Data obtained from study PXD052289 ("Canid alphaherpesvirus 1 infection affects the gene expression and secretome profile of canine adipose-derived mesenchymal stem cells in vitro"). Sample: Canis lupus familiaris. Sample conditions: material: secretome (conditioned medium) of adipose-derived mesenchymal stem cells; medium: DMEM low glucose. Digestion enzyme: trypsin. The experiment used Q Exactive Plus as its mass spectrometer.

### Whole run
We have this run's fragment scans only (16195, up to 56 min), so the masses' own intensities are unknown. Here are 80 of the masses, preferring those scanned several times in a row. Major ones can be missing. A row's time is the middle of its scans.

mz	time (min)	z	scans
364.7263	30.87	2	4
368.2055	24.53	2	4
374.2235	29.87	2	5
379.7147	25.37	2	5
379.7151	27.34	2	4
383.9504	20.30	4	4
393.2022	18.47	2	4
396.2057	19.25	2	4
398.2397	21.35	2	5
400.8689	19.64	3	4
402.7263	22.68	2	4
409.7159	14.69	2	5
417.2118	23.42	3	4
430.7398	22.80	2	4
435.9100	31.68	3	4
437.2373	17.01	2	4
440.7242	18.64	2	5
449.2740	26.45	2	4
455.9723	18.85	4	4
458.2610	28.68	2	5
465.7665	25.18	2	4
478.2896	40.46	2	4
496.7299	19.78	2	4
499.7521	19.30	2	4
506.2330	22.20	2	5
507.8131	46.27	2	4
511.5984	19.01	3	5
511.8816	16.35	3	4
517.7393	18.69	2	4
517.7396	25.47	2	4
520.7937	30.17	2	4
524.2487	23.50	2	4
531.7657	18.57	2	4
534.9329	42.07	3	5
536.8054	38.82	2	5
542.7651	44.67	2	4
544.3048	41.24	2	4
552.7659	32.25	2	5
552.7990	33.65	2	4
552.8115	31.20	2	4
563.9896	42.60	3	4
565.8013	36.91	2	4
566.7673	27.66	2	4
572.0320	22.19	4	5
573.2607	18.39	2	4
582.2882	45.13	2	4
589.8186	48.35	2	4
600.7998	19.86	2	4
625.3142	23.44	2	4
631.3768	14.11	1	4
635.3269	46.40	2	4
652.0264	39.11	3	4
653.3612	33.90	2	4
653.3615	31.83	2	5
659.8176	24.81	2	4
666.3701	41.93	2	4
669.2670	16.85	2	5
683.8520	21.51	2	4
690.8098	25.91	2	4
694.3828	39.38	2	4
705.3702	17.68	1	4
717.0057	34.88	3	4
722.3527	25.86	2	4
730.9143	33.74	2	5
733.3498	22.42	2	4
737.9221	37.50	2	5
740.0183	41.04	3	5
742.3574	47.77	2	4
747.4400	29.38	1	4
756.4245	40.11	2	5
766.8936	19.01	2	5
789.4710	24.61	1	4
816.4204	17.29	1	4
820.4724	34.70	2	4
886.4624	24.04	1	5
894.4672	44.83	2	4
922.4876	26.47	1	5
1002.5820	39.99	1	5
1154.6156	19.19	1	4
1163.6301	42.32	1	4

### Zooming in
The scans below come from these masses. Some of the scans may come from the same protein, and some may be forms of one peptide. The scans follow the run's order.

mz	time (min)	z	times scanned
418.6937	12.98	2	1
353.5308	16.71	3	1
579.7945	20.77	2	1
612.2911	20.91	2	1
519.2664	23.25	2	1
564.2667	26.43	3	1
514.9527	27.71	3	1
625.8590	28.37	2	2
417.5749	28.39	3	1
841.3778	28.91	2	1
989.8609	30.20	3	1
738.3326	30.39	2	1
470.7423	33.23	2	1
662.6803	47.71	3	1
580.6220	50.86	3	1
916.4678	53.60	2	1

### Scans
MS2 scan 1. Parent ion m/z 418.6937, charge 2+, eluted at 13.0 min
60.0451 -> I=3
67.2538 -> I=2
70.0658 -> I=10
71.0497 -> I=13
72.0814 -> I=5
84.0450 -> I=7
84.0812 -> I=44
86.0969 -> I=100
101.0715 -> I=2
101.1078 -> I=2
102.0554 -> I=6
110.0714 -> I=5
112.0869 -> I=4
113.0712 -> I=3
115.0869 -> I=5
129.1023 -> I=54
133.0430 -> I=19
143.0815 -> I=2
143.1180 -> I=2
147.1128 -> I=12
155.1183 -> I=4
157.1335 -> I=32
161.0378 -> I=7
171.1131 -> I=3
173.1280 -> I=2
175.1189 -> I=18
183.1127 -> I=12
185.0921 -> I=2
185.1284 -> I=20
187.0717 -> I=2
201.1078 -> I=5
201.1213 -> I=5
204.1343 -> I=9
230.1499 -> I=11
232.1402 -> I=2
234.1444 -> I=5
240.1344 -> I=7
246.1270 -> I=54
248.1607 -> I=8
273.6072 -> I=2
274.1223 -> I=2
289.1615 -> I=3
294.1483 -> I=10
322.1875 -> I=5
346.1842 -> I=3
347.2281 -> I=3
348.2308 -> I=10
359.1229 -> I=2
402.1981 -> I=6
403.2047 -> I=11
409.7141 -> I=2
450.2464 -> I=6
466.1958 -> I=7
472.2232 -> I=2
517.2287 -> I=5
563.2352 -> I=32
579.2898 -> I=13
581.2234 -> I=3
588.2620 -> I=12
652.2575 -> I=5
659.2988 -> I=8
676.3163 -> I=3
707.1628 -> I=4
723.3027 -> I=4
Assignments:
m/z 86.10: Imm-L/I
m/z 129.10: y1-H2O
m/z 84.08: Imm-K-NH3
m/z 157.13: a2
m/z 185.13: b2
m/z 588.26: y6-CH4SO
m/z 147.11: y1
m/z 230.15: y2-CH4SO
m/z 294.15: y2
m/z 659.30: y7-CH4SO
m/z 466.20: y4
m/z 402.20: y4-CH4SO
m/z 652.26: y6
m/z 517.23: y5-CH4SO
m/z 723.30: y7
m/z 581.22: y5
m/z 101.11: Imm-K
First choice: LAADGDM[+15.9949]K, high
Protein: Galectin (LGALS1, A0A8P0SV03)

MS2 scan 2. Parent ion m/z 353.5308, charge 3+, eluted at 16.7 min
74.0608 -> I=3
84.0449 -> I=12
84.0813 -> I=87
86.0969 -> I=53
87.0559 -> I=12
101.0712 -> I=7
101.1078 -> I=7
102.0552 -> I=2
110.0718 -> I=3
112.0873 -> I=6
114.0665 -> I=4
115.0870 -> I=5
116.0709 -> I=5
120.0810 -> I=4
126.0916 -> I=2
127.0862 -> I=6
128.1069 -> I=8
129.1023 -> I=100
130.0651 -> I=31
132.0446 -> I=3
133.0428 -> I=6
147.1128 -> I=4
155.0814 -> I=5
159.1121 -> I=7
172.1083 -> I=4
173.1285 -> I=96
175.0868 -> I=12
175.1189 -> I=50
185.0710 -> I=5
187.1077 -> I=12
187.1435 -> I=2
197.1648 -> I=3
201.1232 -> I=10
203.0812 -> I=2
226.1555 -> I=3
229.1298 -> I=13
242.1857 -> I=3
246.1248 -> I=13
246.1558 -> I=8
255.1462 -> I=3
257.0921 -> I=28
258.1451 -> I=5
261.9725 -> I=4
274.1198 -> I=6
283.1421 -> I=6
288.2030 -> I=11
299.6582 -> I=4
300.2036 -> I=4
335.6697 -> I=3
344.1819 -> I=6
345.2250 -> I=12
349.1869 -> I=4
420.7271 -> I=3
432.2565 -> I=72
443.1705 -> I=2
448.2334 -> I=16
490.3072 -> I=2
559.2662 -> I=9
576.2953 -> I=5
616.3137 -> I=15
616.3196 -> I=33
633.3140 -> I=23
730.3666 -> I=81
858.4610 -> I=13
Assignments:
m/z 173.13: a2
m/z 84.08: Imm-K-NH3
m/z 730.37: y6
m/z 86.10: Imm-L/I
m/z 175.12: y1
m/z 633.31: y5
m/z 448.23: y3
m/z 858.46: y7
m/z 84.04: Imm-Q-NH3
m/z 288.20: y2
m/z 201.12: b2
m/z 559.27: y4-NH3
m/z 101.11: Imm-K
m/z 101.07: Imm-Q
m/z 283.14: int. PGQ
m/z 112.09: Imm-R-NH3
m/z 133.04: Imm-C(cam)
m/z 576.30: y4
m/z 443.17: int. PGQC[+57.0215]
First choice: SLKPGQC[+57.0215]LR, very high
Protein: Galectin (LGALS1, A0A8P0SV03)

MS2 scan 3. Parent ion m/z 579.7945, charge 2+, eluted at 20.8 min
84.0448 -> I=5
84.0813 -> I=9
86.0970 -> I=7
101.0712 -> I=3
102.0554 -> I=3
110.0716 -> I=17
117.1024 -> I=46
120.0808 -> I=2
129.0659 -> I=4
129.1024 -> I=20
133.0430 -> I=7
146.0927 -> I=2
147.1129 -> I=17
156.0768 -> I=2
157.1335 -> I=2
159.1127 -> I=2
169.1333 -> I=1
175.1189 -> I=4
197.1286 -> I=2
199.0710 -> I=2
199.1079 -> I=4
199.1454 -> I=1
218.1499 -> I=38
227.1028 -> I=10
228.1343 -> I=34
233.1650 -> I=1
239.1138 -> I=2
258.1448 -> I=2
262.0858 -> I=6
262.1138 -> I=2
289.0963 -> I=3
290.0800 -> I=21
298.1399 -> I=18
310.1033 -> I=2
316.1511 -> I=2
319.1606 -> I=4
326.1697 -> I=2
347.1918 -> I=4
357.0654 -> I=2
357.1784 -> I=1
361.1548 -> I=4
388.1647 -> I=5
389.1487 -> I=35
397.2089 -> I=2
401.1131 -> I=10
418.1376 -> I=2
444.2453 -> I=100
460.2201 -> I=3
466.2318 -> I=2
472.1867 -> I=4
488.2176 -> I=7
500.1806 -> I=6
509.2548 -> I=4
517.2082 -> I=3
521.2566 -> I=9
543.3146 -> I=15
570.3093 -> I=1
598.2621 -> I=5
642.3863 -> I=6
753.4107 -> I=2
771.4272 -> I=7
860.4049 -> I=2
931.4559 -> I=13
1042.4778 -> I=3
Assignments:
m/z 444.25: y4
m/z 218.15: y2
m/z 389.15: int. C[+57.0215]EV
m/z 228.13: b2
m/z 290.08: int. C[+57.0215]E
m/z 129.10: y1-H2O
m/z 298.14: int. PEA
m/z 147.11: y1
m/z 543.31: y5
m/z 931.46: y8
m/z 227.10: int. PE
m/z 521.26: y9-H2O 2+
m/z 84.08: Imm-K-NH3
m/z 133.04: Imm-C(cam)
m/z 488.22: int. C[+57.0215]EVV
m/z 771.43: y7
m/z 642.39: y6
m/z 262.09: int. C[+57.0215]E-CO
m/z 500.18: b4-NH3
m/z 598.26: b5-H2O
m/z 388.16: b3
m/z 84.04: Imm-E-H2O
m/z 347.19: y3
m/z 199.11: int. PE-CO
m/z 289.10: int. QC[+57.0215]
m/z 102.06: Imm-E
m/z 101.07: Imm-Q
m/z 517.21: b4
m/z 753.41: y7-H2O
m/z 418.14: int. QC[+57.0215]E
m/z 397.21: int. VPEA
m/z 326.17: int. VPE
m/z 466.23: y8 2+
m/z 197.13: int. VP
m/z 199.15: int. VV
m/z 169.13: int. VP-CO
First choice: VQC[+57.0215]EVVPEAK, very high
Protein: Galectin (LGALS1, A0A8P0SV03)

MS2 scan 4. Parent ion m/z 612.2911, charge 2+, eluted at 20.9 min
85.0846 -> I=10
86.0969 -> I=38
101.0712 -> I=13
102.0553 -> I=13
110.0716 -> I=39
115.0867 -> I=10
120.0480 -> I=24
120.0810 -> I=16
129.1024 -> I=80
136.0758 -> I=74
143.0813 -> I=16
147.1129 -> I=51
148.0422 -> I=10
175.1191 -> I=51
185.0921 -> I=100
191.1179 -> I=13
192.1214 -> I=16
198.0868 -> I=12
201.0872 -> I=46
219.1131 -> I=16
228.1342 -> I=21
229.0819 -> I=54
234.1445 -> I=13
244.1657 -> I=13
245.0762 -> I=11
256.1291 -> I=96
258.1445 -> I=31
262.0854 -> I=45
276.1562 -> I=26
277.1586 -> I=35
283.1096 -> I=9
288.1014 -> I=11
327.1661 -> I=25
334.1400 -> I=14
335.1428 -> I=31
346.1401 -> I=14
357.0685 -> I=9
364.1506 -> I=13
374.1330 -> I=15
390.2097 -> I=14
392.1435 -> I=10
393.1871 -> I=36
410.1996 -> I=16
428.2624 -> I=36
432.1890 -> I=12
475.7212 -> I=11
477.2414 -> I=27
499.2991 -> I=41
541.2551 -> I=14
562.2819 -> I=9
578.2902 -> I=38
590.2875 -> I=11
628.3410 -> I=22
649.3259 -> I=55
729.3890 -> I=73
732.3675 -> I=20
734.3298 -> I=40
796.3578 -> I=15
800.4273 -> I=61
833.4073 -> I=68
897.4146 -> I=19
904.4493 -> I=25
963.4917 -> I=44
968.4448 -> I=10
Assignments:
m/z 185.09: b2
m/z 256.13: b3
m/z 833.41: y9-CH4SO
m/z 649.33: y7
m/z 175.12: y1
m/z 578.29: y6
m/z 477.24: y5
m/z 327.17: b4
m/z 904.45: y10-CH4SO
m/z 228.13: a3
m/z 732.37: y8-CH4SO
m/z 897.41: y9
m/z 410.20: b5-H2O
m/z 796.36: y8
m/z 390.21: y4
m/z 475.72: y10-H2O 2+
m/z 968.44: y10
First choice: [+42.0106]-AAAATM[+15.9949]ATSGSAR, high
Protein: Eukaryotic initiation factor 4A-III (EIF4A3, A0A8C0QA86)

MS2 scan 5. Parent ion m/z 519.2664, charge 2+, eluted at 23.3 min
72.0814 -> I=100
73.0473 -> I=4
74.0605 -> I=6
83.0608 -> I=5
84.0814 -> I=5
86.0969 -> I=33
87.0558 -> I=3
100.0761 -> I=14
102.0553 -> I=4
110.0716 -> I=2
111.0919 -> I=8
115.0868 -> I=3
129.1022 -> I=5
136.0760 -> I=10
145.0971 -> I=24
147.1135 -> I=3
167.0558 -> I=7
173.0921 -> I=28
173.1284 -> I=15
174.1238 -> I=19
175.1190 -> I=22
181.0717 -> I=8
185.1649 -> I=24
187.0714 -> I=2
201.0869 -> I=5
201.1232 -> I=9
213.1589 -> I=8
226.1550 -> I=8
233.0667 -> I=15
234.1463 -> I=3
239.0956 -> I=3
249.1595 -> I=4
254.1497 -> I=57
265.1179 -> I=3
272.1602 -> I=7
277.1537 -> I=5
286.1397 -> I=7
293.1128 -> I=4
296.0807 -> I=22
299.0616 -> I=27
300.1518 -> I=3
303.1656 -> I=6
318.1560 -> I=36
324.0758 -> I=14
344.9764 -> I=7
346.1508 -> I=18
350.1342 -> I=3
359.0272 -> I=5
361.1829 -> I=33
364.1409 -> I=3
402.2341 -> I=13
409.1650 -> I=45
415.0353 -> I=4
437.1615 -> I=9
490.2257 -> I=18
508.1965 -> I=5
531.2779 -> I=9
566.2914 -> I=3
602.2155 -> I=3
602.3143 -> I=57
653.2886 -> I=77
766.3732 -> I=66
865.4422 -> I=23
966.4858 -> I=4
Assignments:
m/z 72.08: Imm-V
m/z 653.29: y5
m/z 766.37: y6
m/z 254.15: b3-H2O
m/z 361.18: y3
m/z 86.10: Imm-L/I
m/z 173.09: b2
m/z 185.16: int. VL-CO
m/z 145.10: a2
m/z 865.44: y7
m/z 175.12: y1
m/z 490.23: y4
m/z 173.13: int. TV-CO
m/z 136.08: Imm-Y
m/z 201.12: int. TV
m/z 213.16: int. VL
m/z 272.16: b3
m/z 74.06: Imm-T
m/z 277.15: int. LY
m/z 249.16: int. LY-CO
m/z 293.11: int. YQ[+0.9840]
m/z 102.06: Imm-E
m/z 966.49: y8
m/z 265.12: int. YQ[+0.9840]-CO
m/z 350.13: int. YQ[+0.9840]G
m/z 187.07: int. Q[+0.9840]G
First choice: ATVLYQ[+0.9840]GER, very high
Protein: Beta-2-glycoprotein 1 (APOH, P33703)

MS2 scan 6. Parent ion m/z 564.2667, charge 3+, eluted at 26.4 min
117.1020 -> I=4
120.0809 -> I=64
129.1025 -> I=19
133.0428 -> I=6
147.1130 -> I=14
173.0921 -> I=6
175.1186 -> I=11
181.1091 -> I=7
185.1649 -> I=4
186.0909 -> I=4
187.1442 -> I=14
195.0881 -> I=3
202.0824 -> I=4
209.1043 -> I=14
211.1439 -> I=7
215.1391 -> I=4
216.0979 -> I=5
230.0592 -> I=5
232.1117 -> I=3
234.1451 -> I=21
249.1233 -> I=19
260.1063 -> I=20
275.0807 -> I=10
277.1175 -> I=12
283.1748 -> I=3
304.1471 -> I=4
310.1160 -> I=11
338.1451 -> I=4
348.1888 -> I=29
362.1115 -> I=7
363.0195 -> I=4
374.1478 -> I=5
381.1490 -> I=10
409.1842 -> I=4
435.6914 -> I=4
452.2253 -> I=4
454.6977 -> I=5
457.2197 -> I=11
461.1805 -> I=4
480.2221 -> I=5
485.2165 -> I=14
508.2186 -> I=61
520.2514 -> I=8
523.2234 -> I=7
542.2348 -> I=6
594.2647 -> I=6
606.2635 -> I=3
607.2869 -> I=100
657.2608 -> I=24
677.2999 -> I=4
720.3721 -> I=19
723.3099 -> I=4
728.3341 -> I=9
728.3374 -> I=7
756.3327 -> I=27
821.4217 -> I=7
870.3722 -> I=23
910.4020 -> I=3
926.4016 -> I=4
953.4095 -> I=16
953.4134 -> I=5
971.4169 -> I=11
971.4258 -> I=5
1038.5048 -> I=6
Assignments:
m/z 607.29: y5
m/z 120.08: Imm-F
m/z 508.22: y4
m/z 348.19: y3
m/z 756.33: b7
m/z 657.26: b6
m/z 870.37: b8
m/z 234.15: y2
m/z 260.11: int. VC[+57.0215]
m/z 720.37: y6
m/z 129.10: y1-H2O
m/z 249.12: a2
m/z 953.41: b9-H2O
m/z 209.10: int. AH
m/z 187.14: int. TI-CO
m/z 485.22: b4
m/z 147.11: y1
m/z 277.12: b2
m/z 457.22: a4
m/z 310.12: int. HGD
m/z 275.08: int. C[+57.0215]N
m/z 381.15: int. AHGD
m/z 728.34: a7
m/z 362.11: int. C[+57.0215]NS
m/z 181.11: int. AH-CO
m/z 821.42: y7
m/z 133.04: Imm-C(cam)
m/z 542.23: b5
m/z 216.10: int. NT
m/z 374.15: int. VC[+57.0215]N
m/z 971.43: b9
m/z 409.18: int. HGDV
m/z 215.14: int. TI
m/z 435.69: b8 2+
m/z 461.18: int. VC[+57.0215]NS
m/z 202.08: int. NS
m/z 338.15: int. EAH
m/z 304.15: y5 2+
m/z 195.09: int. HG
m/z 232.11: int. VC[+57.0215]-CO
First choice: FEAHGDVNTIVC[+57.0215]NSK, very high
Protein: Galectin (LGALS1, A0A8P0SV03)

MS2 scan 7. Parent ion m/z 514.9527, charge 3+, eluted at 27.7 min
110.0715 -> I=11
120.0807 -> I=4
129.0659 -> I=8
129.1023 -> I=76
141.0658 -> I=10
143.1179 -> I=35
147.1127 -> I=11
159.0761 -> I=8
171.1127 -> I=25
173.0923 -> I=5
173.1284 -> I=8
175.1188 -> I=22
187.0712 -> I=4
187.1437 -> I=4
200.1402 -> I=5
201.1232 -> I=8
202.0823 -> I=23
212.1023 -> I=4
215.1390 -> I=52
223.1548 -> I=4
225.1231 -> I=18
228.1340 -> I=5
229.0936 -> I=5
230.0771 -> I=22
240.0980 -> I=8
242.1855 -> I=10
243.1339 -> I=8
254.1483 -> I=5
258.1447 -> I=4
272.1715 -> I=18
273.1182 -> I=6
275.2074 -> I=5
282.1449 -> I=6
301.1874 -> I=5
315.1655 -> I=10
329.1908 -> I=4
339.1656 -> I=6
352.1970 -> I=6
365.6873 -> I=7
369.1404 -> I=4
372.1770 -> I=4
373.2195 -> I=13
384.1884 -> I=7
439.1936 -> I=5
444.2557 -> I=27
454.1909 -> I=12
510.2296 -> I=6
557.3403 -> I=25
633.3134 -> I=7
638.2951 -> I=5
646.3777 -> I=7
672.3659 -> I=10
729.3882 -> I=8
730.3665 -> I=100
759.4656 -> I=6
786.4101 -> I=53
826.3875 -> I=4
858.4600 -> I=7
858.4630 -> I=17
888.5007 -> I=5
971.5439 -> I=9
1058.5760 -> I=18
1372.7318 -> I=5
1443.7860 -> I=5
Against scan 2, the neutral mass is about 484.27 Da heavier. The peaks in common include that scan's y1, y5, y6 and y7.
Assignments:
m/z 730.37: y6
m/z 143.12: a2
m/z 171.11: b2
m/z 175.12: y1
m/z 1058.58: y9
m/z 315.17: int. SNL
m/z 971.54: y8
m/z 633.31: y5
m/z 858.46: y7
m/z 365.69: y6 2+
m/z 273.12: int. ASN
m/z 1372.73: y12
m/z 258.14: b3
First choice: VASNLSLKPGQC[+57.0215]LR, very high
Protein: Galectin (LGALS1, A0A8P0SV03)

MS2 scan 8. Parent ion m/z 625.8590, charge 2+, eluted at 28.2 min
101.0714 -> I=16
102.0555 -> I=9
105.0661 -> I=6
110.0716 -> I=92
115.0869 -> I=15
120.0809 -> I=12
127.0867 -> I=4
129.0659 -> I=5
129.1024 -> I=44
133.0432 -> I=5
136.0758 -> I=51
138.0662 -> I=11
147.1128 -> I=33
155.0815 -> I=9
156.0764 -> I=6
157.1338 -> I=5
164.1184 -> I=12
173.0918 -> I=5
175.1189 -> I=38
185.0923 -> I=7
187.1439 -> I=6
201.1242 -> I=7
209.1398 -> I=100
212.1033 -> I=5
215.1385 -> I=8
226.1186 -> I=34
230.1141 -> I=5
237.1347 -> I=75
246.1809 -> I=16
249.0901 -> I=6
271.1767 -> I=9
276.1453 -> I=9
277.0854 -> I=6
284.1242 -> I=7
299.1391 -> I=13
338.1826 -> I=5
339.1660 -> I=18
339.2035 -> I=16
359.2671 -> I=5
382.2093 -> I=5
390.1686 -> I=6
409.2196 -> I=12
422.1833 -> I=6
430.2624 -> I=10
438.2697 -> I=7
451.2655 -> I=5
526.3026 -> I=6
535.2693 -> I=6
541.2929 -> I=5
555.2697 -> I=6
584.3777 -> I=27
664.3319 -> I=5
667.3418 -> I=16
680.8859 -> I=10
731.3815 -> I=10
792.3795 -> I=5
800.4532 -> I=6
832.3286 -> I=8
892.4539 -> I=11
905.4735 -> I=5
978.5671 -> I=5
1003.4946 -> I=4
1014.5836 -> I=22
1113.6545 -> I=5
Assignments:
m/z 209.14: a2
m/z 110.07: Imm-H
m/z 237.13: b2
m/z 129.10: y1-H2O
m/z 226.12: int. PQ
m/z 147.11: y1
m/z 584.38: y5
m/z 1014.58: y9
m/z 667.34: b6
m/z 339.20: int. PQI
m/z 101.07: Imm-Q
m/z 246.18: y2
m/z 892.45: b8
m/z 102.06: Imm-E
m/z 215.14: int. TL
m/z 201.12: int. VT
m/z 438.27: int. PQIV
m/z 187.14: int. TL-CO
m/z 800.45: y7
m/z 359.27: y3
m/z 1113.65: y10
m/z 338.18: b3
m/z 451.27: b4
First choice: HVTLSEPQIVK, very high
Protein: Beta-2-microglobulin (B2M, A0A8C0TD81)

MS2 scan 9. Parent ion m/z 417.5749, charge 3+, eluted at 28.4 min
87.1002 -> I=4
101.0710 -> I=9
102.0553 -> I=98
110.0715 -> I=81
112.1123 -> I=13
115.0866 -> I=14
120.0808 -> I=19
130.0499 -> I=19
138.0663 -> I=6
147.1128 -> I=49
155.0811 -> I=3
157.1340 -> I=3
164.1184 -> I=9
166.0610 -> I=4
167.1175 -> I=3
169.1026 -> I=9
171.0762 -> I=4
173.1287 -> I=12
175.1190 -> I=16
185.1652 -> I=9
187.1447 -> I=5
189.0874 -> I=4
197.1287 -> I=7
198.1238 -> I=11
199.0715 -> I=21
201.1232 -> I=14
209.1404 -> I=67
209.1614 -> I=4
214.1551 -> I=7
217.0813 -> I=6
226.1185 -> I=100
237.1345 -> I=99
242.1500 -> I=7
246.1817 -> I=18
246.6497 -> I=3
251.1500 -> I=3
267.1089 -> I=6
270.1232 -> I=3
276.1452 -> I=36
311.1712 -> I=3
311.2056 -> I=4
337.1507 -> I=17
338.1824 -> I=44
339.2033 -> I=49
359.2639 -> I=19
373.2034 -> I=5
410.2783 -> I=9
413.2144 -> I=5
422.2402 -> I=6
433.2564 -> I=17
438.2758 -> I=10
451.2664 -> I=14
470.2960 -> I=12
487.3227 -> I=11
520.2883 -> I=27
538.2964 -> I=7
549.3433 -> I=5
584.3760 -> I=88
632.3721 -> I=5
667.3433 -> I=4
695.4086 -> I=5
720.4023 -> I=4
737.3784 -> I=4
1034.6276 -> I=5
Same neutral mass as scan 8, at another charge and at about the same time. Shared peaks include scan 8's b2, b3, b4, b6, y1, y2, y3 and y5.
Assignments:
m/z 226.12: int. PQ
m/z 237.13: b2
m/z 102.06: Imm-E
m/z 584.38: y5
m/z 110.07: Imm-H
m/z 209.14: a2
m/z 147.11: y1
m/z 339.20: int. PQI
m/z 338.18: b3
m/z 520.29: b5-H2O
m/z 199.07: int. SE-H2O
m/z 359.26: y3
m/z 246.18: y2
m/z 433.26: b4-H2O
m/z 201.12: int. VT
m/z 451.27: b4
m/z 173.13: int. VT-CO
m/z 470.30: y4-NH3
m/z 198.12: int. PQ-CO
m/z 487.32: y4
m/z 101.07: Imm-Q
m/z 538.30: b5
m/z 242.15: int. QI
m/z 214.16: int. QI-CO
m/z 217.08: int. SE
m/z 695.41: y6-H2O
m/z 667.34: b6
m/z 189.09: int. SE-CO
First choice: HVTLSEPQIVK, very high
Protein: Beta-2-microglobulin (B2M, A0A8C0TD81)

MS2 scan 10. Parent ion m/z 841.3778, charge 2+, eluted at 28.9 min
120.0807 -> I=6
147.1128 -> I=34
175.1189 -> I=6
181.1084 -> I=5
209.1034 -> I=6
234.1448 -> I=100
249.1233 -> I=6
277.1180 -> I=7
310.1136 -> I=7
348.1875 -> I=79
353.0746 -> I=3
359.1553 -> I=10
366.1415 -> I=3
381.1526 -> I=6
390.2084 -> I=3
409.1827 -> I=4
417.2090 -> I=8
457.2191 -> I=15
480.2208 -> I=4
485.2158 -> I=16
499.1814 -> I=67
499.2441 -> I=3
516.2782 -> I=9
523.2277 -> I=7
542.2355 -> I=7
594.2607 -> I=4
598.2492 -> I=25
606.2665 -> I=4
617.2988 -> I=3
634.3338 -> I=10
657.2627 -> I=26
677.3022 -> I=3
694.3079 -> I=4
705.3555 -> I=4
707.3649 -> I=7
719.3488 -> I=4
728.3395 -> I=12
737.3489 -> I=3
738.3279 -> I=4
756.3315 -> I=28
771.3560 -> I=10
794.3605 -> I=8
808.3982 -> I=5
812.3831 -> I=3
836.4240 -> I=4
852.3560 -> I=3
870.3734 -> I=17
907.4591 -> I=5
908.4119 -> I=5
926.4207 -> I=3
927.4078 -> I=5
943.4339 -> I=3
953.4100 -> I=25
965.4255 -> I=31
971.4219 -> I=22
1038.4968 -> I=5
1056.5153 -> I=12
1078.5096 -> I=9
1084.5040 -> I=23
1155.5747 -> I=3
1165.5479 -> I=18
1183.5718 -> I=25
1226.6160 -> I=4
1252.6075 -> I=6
Compared with scan 6, this peptide measures about 9.04 Da lighter. Shared peaks include scan 6's b5, b6, b7, b8, b9, y1, y2 and y3. Shifted by that mass: scan 6's y4 to 499.18, y5 to 598.25, y7 to 812.38.
Assignments:
m/z 234.14: y2
m/z 348.19: y3
m/z 499.18: y4
m/z 147.11: y1
m/z 756.33: b7
m/z 657.26: b6
m/z 598.25: y5
m/z 1183.57: b11
m/z 953.41: b9-H2O
m/z 1084.50: b10
m/z 971.42: b9
m/z 870.37: b8
m/z 485.22: b4
m/z 457.22: a4
m/z 728.34: a7
m/z 1056.52: a10
m/z 277.12: b2
m/z 542.24: b5
m/z 310.11: int. HGD
m/z 120.08: Imm-F
m/z 209.10: int. AH
m/z 381.15: int. AHGD
m/z 249.12: a2
m/z 181.11: int. AH-CO
m/z 908.41: y8-H2O
m/z 694.31: y6-NH3
m/z 409.18: int. HGDV
m/z 812.38: y7
m/z 852.36: b8-H2O
m/z 1155.57: a11
m/z 353.07: int. C[+47.9847]NS
m/z 926.42: y8
First choice: FEAHGDVNTIVC[+47.9847]NSK, high
Protein: Galectin (LGALS1, A0A8P0SV03)

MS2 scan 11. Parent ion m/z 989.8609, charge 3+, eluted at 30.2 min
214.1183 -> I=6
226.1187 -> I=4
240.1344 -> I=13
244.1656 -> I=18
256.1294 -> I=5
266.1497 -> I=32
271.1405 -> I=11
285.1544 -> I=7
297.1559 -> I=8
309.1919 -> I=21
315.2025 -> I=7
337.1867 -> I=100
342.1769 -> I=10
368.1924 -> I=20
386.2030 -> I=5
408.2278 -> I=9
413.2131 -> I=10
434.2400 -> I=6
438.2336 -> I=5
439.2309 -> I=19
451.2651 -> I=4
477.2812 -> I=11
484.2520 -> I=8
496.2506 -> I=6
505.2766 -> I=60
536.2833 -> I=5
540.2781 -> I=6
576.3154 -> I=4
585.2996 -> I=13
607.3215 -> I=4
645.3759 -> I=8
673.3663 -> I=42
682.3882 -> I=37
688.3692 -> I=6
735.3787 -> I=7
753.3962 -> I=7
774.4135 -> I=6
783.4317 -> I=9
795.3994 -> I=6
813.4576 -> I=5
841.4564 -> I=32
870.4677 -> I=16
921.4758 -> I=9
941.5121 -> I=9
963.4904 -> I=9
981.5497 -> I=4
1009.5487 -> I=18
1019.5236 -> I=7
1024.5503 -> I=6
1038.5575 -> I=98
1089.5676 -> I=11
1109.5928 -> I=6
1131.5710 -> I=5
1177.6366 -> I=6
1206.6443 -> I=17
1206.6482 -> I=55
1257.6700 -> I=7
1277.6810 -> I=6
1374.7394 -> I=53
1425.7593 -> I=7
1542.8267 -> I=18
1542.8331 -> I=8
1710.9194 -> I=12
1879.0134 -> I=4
Assignments:
m/z 337.19: int. PAPA
m/z 1038.56: y11
m/z 505.28: int. PAPAPA
m/z 1206.65: y13
m/z 1374.74: y15
m/z 682.39: y7
m/z 266.15: int. PAP
m/z 368.19: int. PAAQ
m/z 439.23: int. PAAQA
m/z 1542.83: y17
m/z 244.17: y2
m/z 870.47: y9
m/z 240.13: int. APA
m/z 585.30: b7
m/z 1710.92: y19
m/z 271.14: b3
m/z 1089.57: b13
m/z 342.18: b4
m/z 413.21: b5
m/z 941.51: y10
m/z 921.48: b11
m/z 783.43: y8
m/z 484.25: b6
m/z 297.16: int. QAP
m/z 1257.67: b15
m/z 285.15: int. AAAA
m/z 315.20: y3
m/z 753.40: b9
m/z 735.38: b9-H2O
m/z 1425.76: b17
m/z 1109.59: y12
m/z 1277.68: y14
m/z 434.24: int. PAPAP
m/z 214.12: int. AAA
m/z 256.13: int. PAS
m/z 536.28: int. PAAQAP
m/z 1879.01: y21
First choice: AQAAAATPAPAPAPAPAPAPAPAPASTPAAQAPK, very high
Protein: Ribosomal protein L29 (A0A8C0MRJ6)

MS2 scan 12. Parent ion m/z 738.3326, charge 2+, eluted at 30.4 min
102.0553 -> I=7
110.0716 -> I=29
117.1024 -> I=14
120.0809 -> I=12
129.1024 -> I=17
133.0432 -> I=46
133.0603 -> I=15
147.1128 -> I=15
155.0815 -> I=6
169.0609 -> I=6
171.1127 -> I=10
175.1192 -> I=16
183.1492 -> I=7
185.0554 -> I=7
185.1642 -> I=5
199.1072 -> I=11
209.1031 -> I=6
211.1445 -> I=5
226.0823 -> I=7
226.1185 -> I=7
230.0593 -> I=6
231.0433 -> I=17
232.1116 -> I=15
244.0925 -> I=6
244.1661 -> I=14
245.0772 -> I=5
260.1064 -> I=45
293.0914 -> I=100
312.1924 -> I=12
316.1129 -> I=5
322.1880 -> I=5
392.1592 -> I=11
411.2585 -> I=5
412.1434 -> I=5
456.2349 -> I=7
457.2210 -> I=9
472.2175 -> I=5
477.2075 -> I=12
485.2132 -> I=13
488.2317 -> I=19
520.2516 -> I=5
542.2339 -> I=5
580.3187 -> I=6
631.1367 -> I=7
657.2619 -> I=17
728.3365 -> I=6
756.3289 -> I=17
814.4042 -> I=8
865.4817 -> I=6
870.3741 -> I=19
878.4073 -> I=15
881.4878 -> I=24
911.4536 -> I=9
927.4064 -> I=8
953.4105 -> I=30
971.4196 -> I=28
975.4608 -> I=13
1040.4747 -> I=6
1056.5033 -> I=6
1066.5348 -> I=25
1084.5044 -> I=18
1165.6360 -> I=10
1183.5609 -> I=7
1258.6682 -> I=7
Compared with scan 6, the neutral mass is about 215.13 Da lighter. Recurring here: scan 6's b4, b5, b6, b7, b8 and b9. Moved by the same mass: that scan's y3 to 133.06 (y1 here), y4 to 293.09 (y2 here), y5 to 392.16 (y3 here).
Assignments:
m/z 293.09: y2
m/z 133.04: Imm-C(cam)
m/z 953.41: b9-H2O
m/z 110.07: Imm-H
m/z 971.42: b9
m/z 870.37: b8
m/z 1084.50: b10
m/z 756.33: b7
m/z 657.26: b6
m/z 133.06: y1
m/z 485.21: b4
m/z 120.08: Imm-F
m/z 477.21: b9-H2O 2+
m/z 392.16: y3
m/z 457.22: a4
m/z 1183.56: b11
m/z 102.06: Imm-E
m/z 1056.50: a10
m/z 728.34: a7
m/z 542.23: b5
First choice: FEAHGDVNTIVC[+57.0215]N, very high
Protein: Galectin (LGALS1, A0A8P0SV03)

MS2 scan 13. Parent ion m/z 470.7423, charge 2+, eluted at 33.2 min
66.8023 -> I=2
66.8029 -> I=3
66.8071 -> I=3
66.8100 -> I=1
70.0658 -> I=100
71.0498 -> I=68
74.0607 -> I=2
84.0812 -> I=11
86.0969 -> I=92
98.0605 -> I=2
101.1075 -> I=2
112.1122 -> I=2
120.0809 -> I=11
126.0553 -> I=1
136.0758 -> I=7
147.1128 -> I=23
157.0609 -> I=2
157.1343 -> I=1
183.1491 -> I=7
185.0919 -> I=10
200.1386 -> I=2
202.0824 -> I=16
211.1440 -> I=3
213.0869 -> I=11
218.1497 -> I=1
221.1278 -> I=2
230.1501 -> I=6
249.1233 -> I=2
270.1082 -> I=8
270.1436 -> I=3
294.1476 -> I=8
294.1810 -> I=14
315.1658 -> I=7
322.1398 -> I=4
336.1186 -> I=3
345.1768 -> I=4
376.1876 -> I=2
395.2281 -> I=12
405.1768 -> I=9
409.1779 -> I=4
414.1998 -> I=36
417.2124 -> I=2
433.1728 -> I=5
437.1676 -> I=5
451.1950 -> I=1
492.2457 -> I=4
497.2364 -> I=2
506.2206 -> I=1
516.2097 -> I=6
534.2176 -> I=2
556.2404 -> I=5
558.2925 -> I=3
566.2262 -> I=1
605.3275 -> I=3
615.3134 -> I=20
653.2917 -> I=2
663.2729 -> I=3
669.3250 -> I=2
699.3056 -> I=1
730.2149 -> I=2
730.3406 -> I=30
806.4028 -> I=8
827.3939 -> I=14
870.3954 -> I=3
Assignments:
m/z 70.07: Imm-P
m/z 86.10: Imm-L/I
m/z 414.20: y7 2+
m/z 730.34: y6
m/z 147.11: y1
m/z 615.31: y5
m/z 827.39: y7
m/z 294.18: y2
m/z 395.23: y3
m/z 84.08: Imm-K-NH3
m/z 120.08: Imm-F
m/z 213.09: int. PD
m/z 185.09: int. PD-CO
m/z 270.11: int. PDG
m/z 183.15: a2
m/z 136.08: Imm-Y
m/z 437.17: int. DGYT
m/z 433.17: int. PDGY
m/z 322.14: int. GYT
m/z 211.14: b2
m/z 558.29: y4
m/z 336.12: int. DGY
m/z 534.22: int. PDGYT
m/z 249.12: int. TF
m/z 221.13: int. TF-CO
m/z 74.06: Imm-T
m/z 101.11: Imm-K
First choice: LPDGYTFK, very high
Protein: Galectin (LGALS1, A0A8P0SV03)

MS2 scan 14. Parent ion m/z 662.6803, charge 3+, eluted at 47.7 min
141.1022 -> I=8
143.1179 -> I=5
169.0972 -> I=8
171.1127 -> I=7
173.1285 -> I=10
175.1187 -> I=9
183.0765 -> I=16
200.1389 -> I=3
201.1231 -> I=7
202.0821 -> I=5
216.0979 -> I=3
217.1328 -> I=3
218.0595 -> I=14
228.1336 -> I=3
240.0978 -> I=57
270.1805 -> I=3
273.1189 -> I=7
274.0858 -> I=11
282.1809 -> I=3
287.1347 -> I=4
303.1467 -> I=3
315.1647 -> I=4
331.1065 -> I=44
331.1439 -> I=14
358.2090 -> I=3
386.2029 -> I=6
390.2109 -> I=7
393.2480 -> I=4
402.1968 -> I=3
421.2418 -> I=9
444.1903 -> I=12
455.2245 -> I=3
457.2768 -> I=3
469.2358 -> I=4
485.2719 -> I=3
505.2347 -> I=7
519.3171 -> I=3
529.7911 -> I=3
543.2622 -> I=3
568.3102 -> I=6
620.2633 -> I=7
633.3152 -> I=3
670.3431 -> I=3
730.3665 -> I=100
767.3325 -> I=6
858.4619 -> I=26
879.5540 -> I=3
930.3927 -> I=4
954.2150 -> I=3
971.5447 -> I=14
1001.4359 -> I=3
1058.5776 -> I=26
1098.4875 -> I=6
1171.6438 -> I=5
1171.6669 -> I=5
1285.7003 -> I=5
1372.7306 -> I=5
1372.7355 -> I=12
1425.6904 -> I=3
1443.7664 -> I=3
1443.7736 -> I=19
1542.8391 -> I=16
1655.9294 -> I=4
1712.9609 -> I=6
Against scan 7, this peptide measures about 443.18 Da heavier. The peaks in common include scan 7's y1, y5, y6, y7, y8, y9 and y12.
Assignments:
m/z 730.37: y6
m/z 331.11: b3
m/z 858.46: y7
m/z 1058.58: y9
m/z 1443.77: y13
m/z 1542.84: y14
m/z 971.54: y8
m/z 218.06: int. C[+57.0215]G
m/z 331.14: int. C[+57.0215]GL
m/z 1372.74: y12
m/z 444.19: b4
m/z 274.09: b2
m/z 173.13: int. LS-CO
m/z 175.12: y1
m/z 273.12: int. ASN
m/z 171.11: int. GL
m/z 201.12: int. LS
m/z 386.20: int. ASNL
m/z 1712.96: y16
m/z 1171.67: y10
m/z 1285.70: y11
m/z 202.08: int. SN
m/z 143.12: int. GL-CO
m/z 315.16: int. SNL
m/z 1655.93: y15
m/z 633.32: y5
m/z 270.18: int. GLV
m/z 228.13: int. NL
m/z 200.14: int. NL-CO
m/z 402.20: int. SNLS
m/z 529.79: y9 2+
m/z 543.26: b5
First choice: [+42.0106]-AC[+57.0215]GLVASNLSLKPGQC[+57.0215]LR, very high
Protein: a variant or close relative of Galectin (LGALS1, A0A8P0SV03)

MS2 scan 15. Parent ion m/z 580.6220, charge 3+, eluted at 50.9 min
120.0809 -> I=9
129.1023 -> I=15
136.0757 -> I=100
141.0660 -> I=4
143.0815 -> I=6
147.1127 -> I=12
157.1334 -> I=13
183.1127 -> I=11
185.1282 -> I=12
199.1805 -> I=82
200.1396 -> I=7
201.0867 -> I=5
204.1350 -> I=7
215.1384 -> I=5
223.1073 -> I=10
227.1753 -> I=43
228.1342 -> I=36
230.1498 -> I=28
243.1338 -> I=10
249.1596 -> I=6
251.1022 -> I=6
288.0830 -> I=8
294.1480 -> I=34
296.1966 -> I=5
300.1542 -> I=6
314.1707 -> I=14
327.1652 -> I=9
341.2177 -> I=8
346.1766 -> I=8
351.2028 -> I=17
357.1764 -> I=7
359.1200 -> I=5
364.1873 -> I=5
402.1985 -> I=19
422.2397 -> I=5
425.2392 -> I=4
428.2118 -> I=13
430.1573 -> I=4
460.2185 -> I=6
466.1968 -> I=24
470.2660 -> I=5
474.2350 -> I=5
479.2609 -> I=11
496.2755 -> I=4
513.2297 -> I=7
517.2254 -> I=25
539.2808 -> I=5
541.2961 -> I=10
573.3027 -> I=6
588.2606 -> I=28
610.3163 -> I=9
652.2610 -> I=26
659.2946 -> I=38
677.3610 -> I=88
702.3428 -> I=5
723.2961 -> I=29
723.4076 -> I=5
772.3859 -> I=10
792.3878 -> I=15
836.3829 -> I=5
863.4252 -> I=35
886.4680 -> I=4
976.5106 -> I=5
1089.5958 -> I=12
Against scan 1, the neutral mass is about 903.47 Da heavier. The peaks in common include scan 1's y1, y2, y4, y6 and y7.
Assignments:
m/z 136.08: Imm-Y
m/z 659.29: y7-CH4SO
m/z 228.13: b2
m/z 294.15: y2
m/z 723.30: y7
m/z 588.26: y6-CH4SO
m/z 230.15: y2-CH4SO
m/z 652.26: y6
m/z 517.23: y5-CH4SO
m/z 466.20: y4
m/z 402.20: y4-CH4SO
m/z 129.10: y1-H2O
m/z 314.17: int. LEA
m/z 428.21: int. NLEA
m/z 147.11: y1
m/z 541.30: b5
m/z 772.39: y8-CH4SO
m/z 346.18: int. ISY-H2O
m/z 288.08: int. DGD
m/z 341.22: b3
m/z 357.18: int. NLE
m/z 200.14: a2
m/z 836.38: y8
m/z 364.19: int. ISY
m/z 359.12: int. ADGD
m/z 723.41: b7-H2O
m/z 886.47: b8-H2O
First choice: LNLEAISYLAADGDM[+15.9949]K, very high
Protein: Galectin (LGALS1, A0A8P0SV03)

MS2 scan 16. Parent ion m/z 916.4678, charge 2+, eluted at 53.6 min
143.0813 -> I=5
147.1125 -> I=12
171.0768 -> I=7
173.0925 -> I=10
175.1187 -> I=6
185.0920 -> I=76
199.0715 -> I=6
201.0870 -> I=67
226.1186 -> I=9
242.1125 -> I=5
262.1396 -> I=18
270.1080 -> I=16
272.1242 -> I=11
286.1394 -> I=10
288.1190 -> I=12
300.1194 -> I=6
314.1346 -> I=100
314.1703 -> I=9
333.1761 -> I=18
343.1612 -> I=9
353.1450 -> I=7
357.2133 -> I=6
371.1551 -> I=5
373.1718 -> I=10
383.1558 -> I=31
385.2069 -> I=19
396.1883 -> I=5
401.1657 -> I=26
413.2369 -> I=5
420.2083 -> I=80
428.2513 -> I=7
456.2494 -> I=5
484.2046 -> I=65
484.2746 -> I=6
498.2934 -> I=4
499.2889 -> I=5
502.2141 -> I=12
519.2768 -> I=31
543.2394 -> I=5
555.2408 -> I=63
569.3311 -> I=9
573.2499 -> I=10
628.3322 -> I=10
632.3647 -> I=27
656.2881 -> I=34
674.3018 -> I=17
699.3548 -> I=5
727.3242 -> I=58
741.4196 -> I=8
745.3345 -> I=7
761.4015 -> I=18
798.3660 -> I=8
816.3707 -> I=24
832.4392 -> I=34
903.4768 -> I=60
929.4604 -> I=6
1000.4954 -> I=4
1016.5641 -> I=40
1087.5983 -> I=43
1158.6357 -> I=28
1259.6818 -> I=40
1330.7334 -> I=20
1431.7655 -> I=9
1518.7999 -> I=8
Assignments:
m/z 314.13: b3
m/z 420.21: y4
m/z 185.09: b2
m/z 201.09: int. AE
m/z 484.20: b5-H2O
m/z 555.24: b6-H2O
m/z 903.48: y9
m/z 727.32: b8-H2O
m/z 1087.60: y11
m/z 1016.56: y10
m/z 1259.68: y13
m/z 656.29: b7-H2O
m/z 832.44: y8
m/z 383.16: b4-H2O
m/z 519.28: y5
m/z 1158.64: y12
m/z 632.36: y6
m/z 401.17: b4
m/z 816.37: b9
m/z 385.21: int. IAAE
m/z 262.14: y2
m/z 333.18: y3
m/z 761.40: y7
m/z 674.30: b7
m/z 270.11: int. AES-H2O
m/z 147.11: y1
m/z 288.12: int. AES
m/z 502.21: b5
m/z 272.12: int. AAE
m/z 286.14: a3
m/z 573.25: b6
m/z 173.09: int. TA
m/z 373.17: a4
m/z 1431.77: y15
m/z 314.17: int. AEL
m/z 798.37: b9-H2O
m/z 1518.80: y16
m/z 745.33: b8
m/z 929.46: b10
m/z 357.21: int. TAAI
m/z 143.08: int. AA
m/z 413.24: int. AELV
m/z 1000.50: b11
First choice: [+42.0106]-AAESTATAAIAAELVSADK, very high
Protein: Nuclear autoantigenic sperm protein (NASP, A0A8I3PMD4)

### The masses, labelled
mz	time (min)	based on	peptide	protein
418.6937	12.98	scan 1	LAADGDM[+15.9949]K	LGALS1
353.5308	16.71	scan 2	SLKPGQC[+57.0215]LR	LGALS1
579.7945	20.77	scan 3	VQC[+57.0215]EVVPEAK	LGALS1
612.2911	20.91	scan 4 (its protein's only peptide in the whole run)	[+42.0106]-AAAATM[+15.9949]ATSGSAR	EIF4A3 (rests on one peptide)
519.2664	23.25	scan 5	ATVLYQ[+0.9840]GER	APOH
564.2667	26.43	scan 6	FEAHGDVNTIVC[+57.0215]NSK	LGALS1
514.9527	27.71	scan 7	VASNLSLKPGQC[+57.0215]LR	LGALS1
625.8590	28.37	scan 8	HVTLSEPQIVK	B2M
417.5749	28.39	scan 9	HVTLSEPQIVK	B2M
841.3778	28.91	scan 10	FEAHGDVNTIVC[+47.9847]NSK	LGALS1
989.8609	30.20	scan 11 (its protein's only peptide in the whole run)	AQAAAATPAPAPAPAPAPAPAPAPASTPAAQAPK	Ribosomal protein L29 (A0A8C0MRJ6) (rests on one peptide)
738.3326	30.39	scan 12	FEAHGDVNTIVC[+57.0215]N	LGALS1
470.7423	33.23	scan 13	LPDGYTFK	LGALS1
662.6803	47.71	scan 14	[+42.0106]-AC[+57.0215]GLVASNLSLKPGQC[+57.0215]LR	a variant or close relative of LGALS1
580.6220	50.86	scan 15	LNLEAISYLAADGDM[+15.9949]K	LGALS1
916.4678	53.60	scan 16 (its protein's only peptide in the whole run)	[+42.0106]-AAESTATAAIAAELVSADK	NASP (rests on one peptide)

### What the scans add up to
- Scans 1, 2, 3, 6, 7, 10, 12, 13, 14 and 15: 9 peptides of Galectin (LGALS1, A0A8P0SV03) or of its close relatives.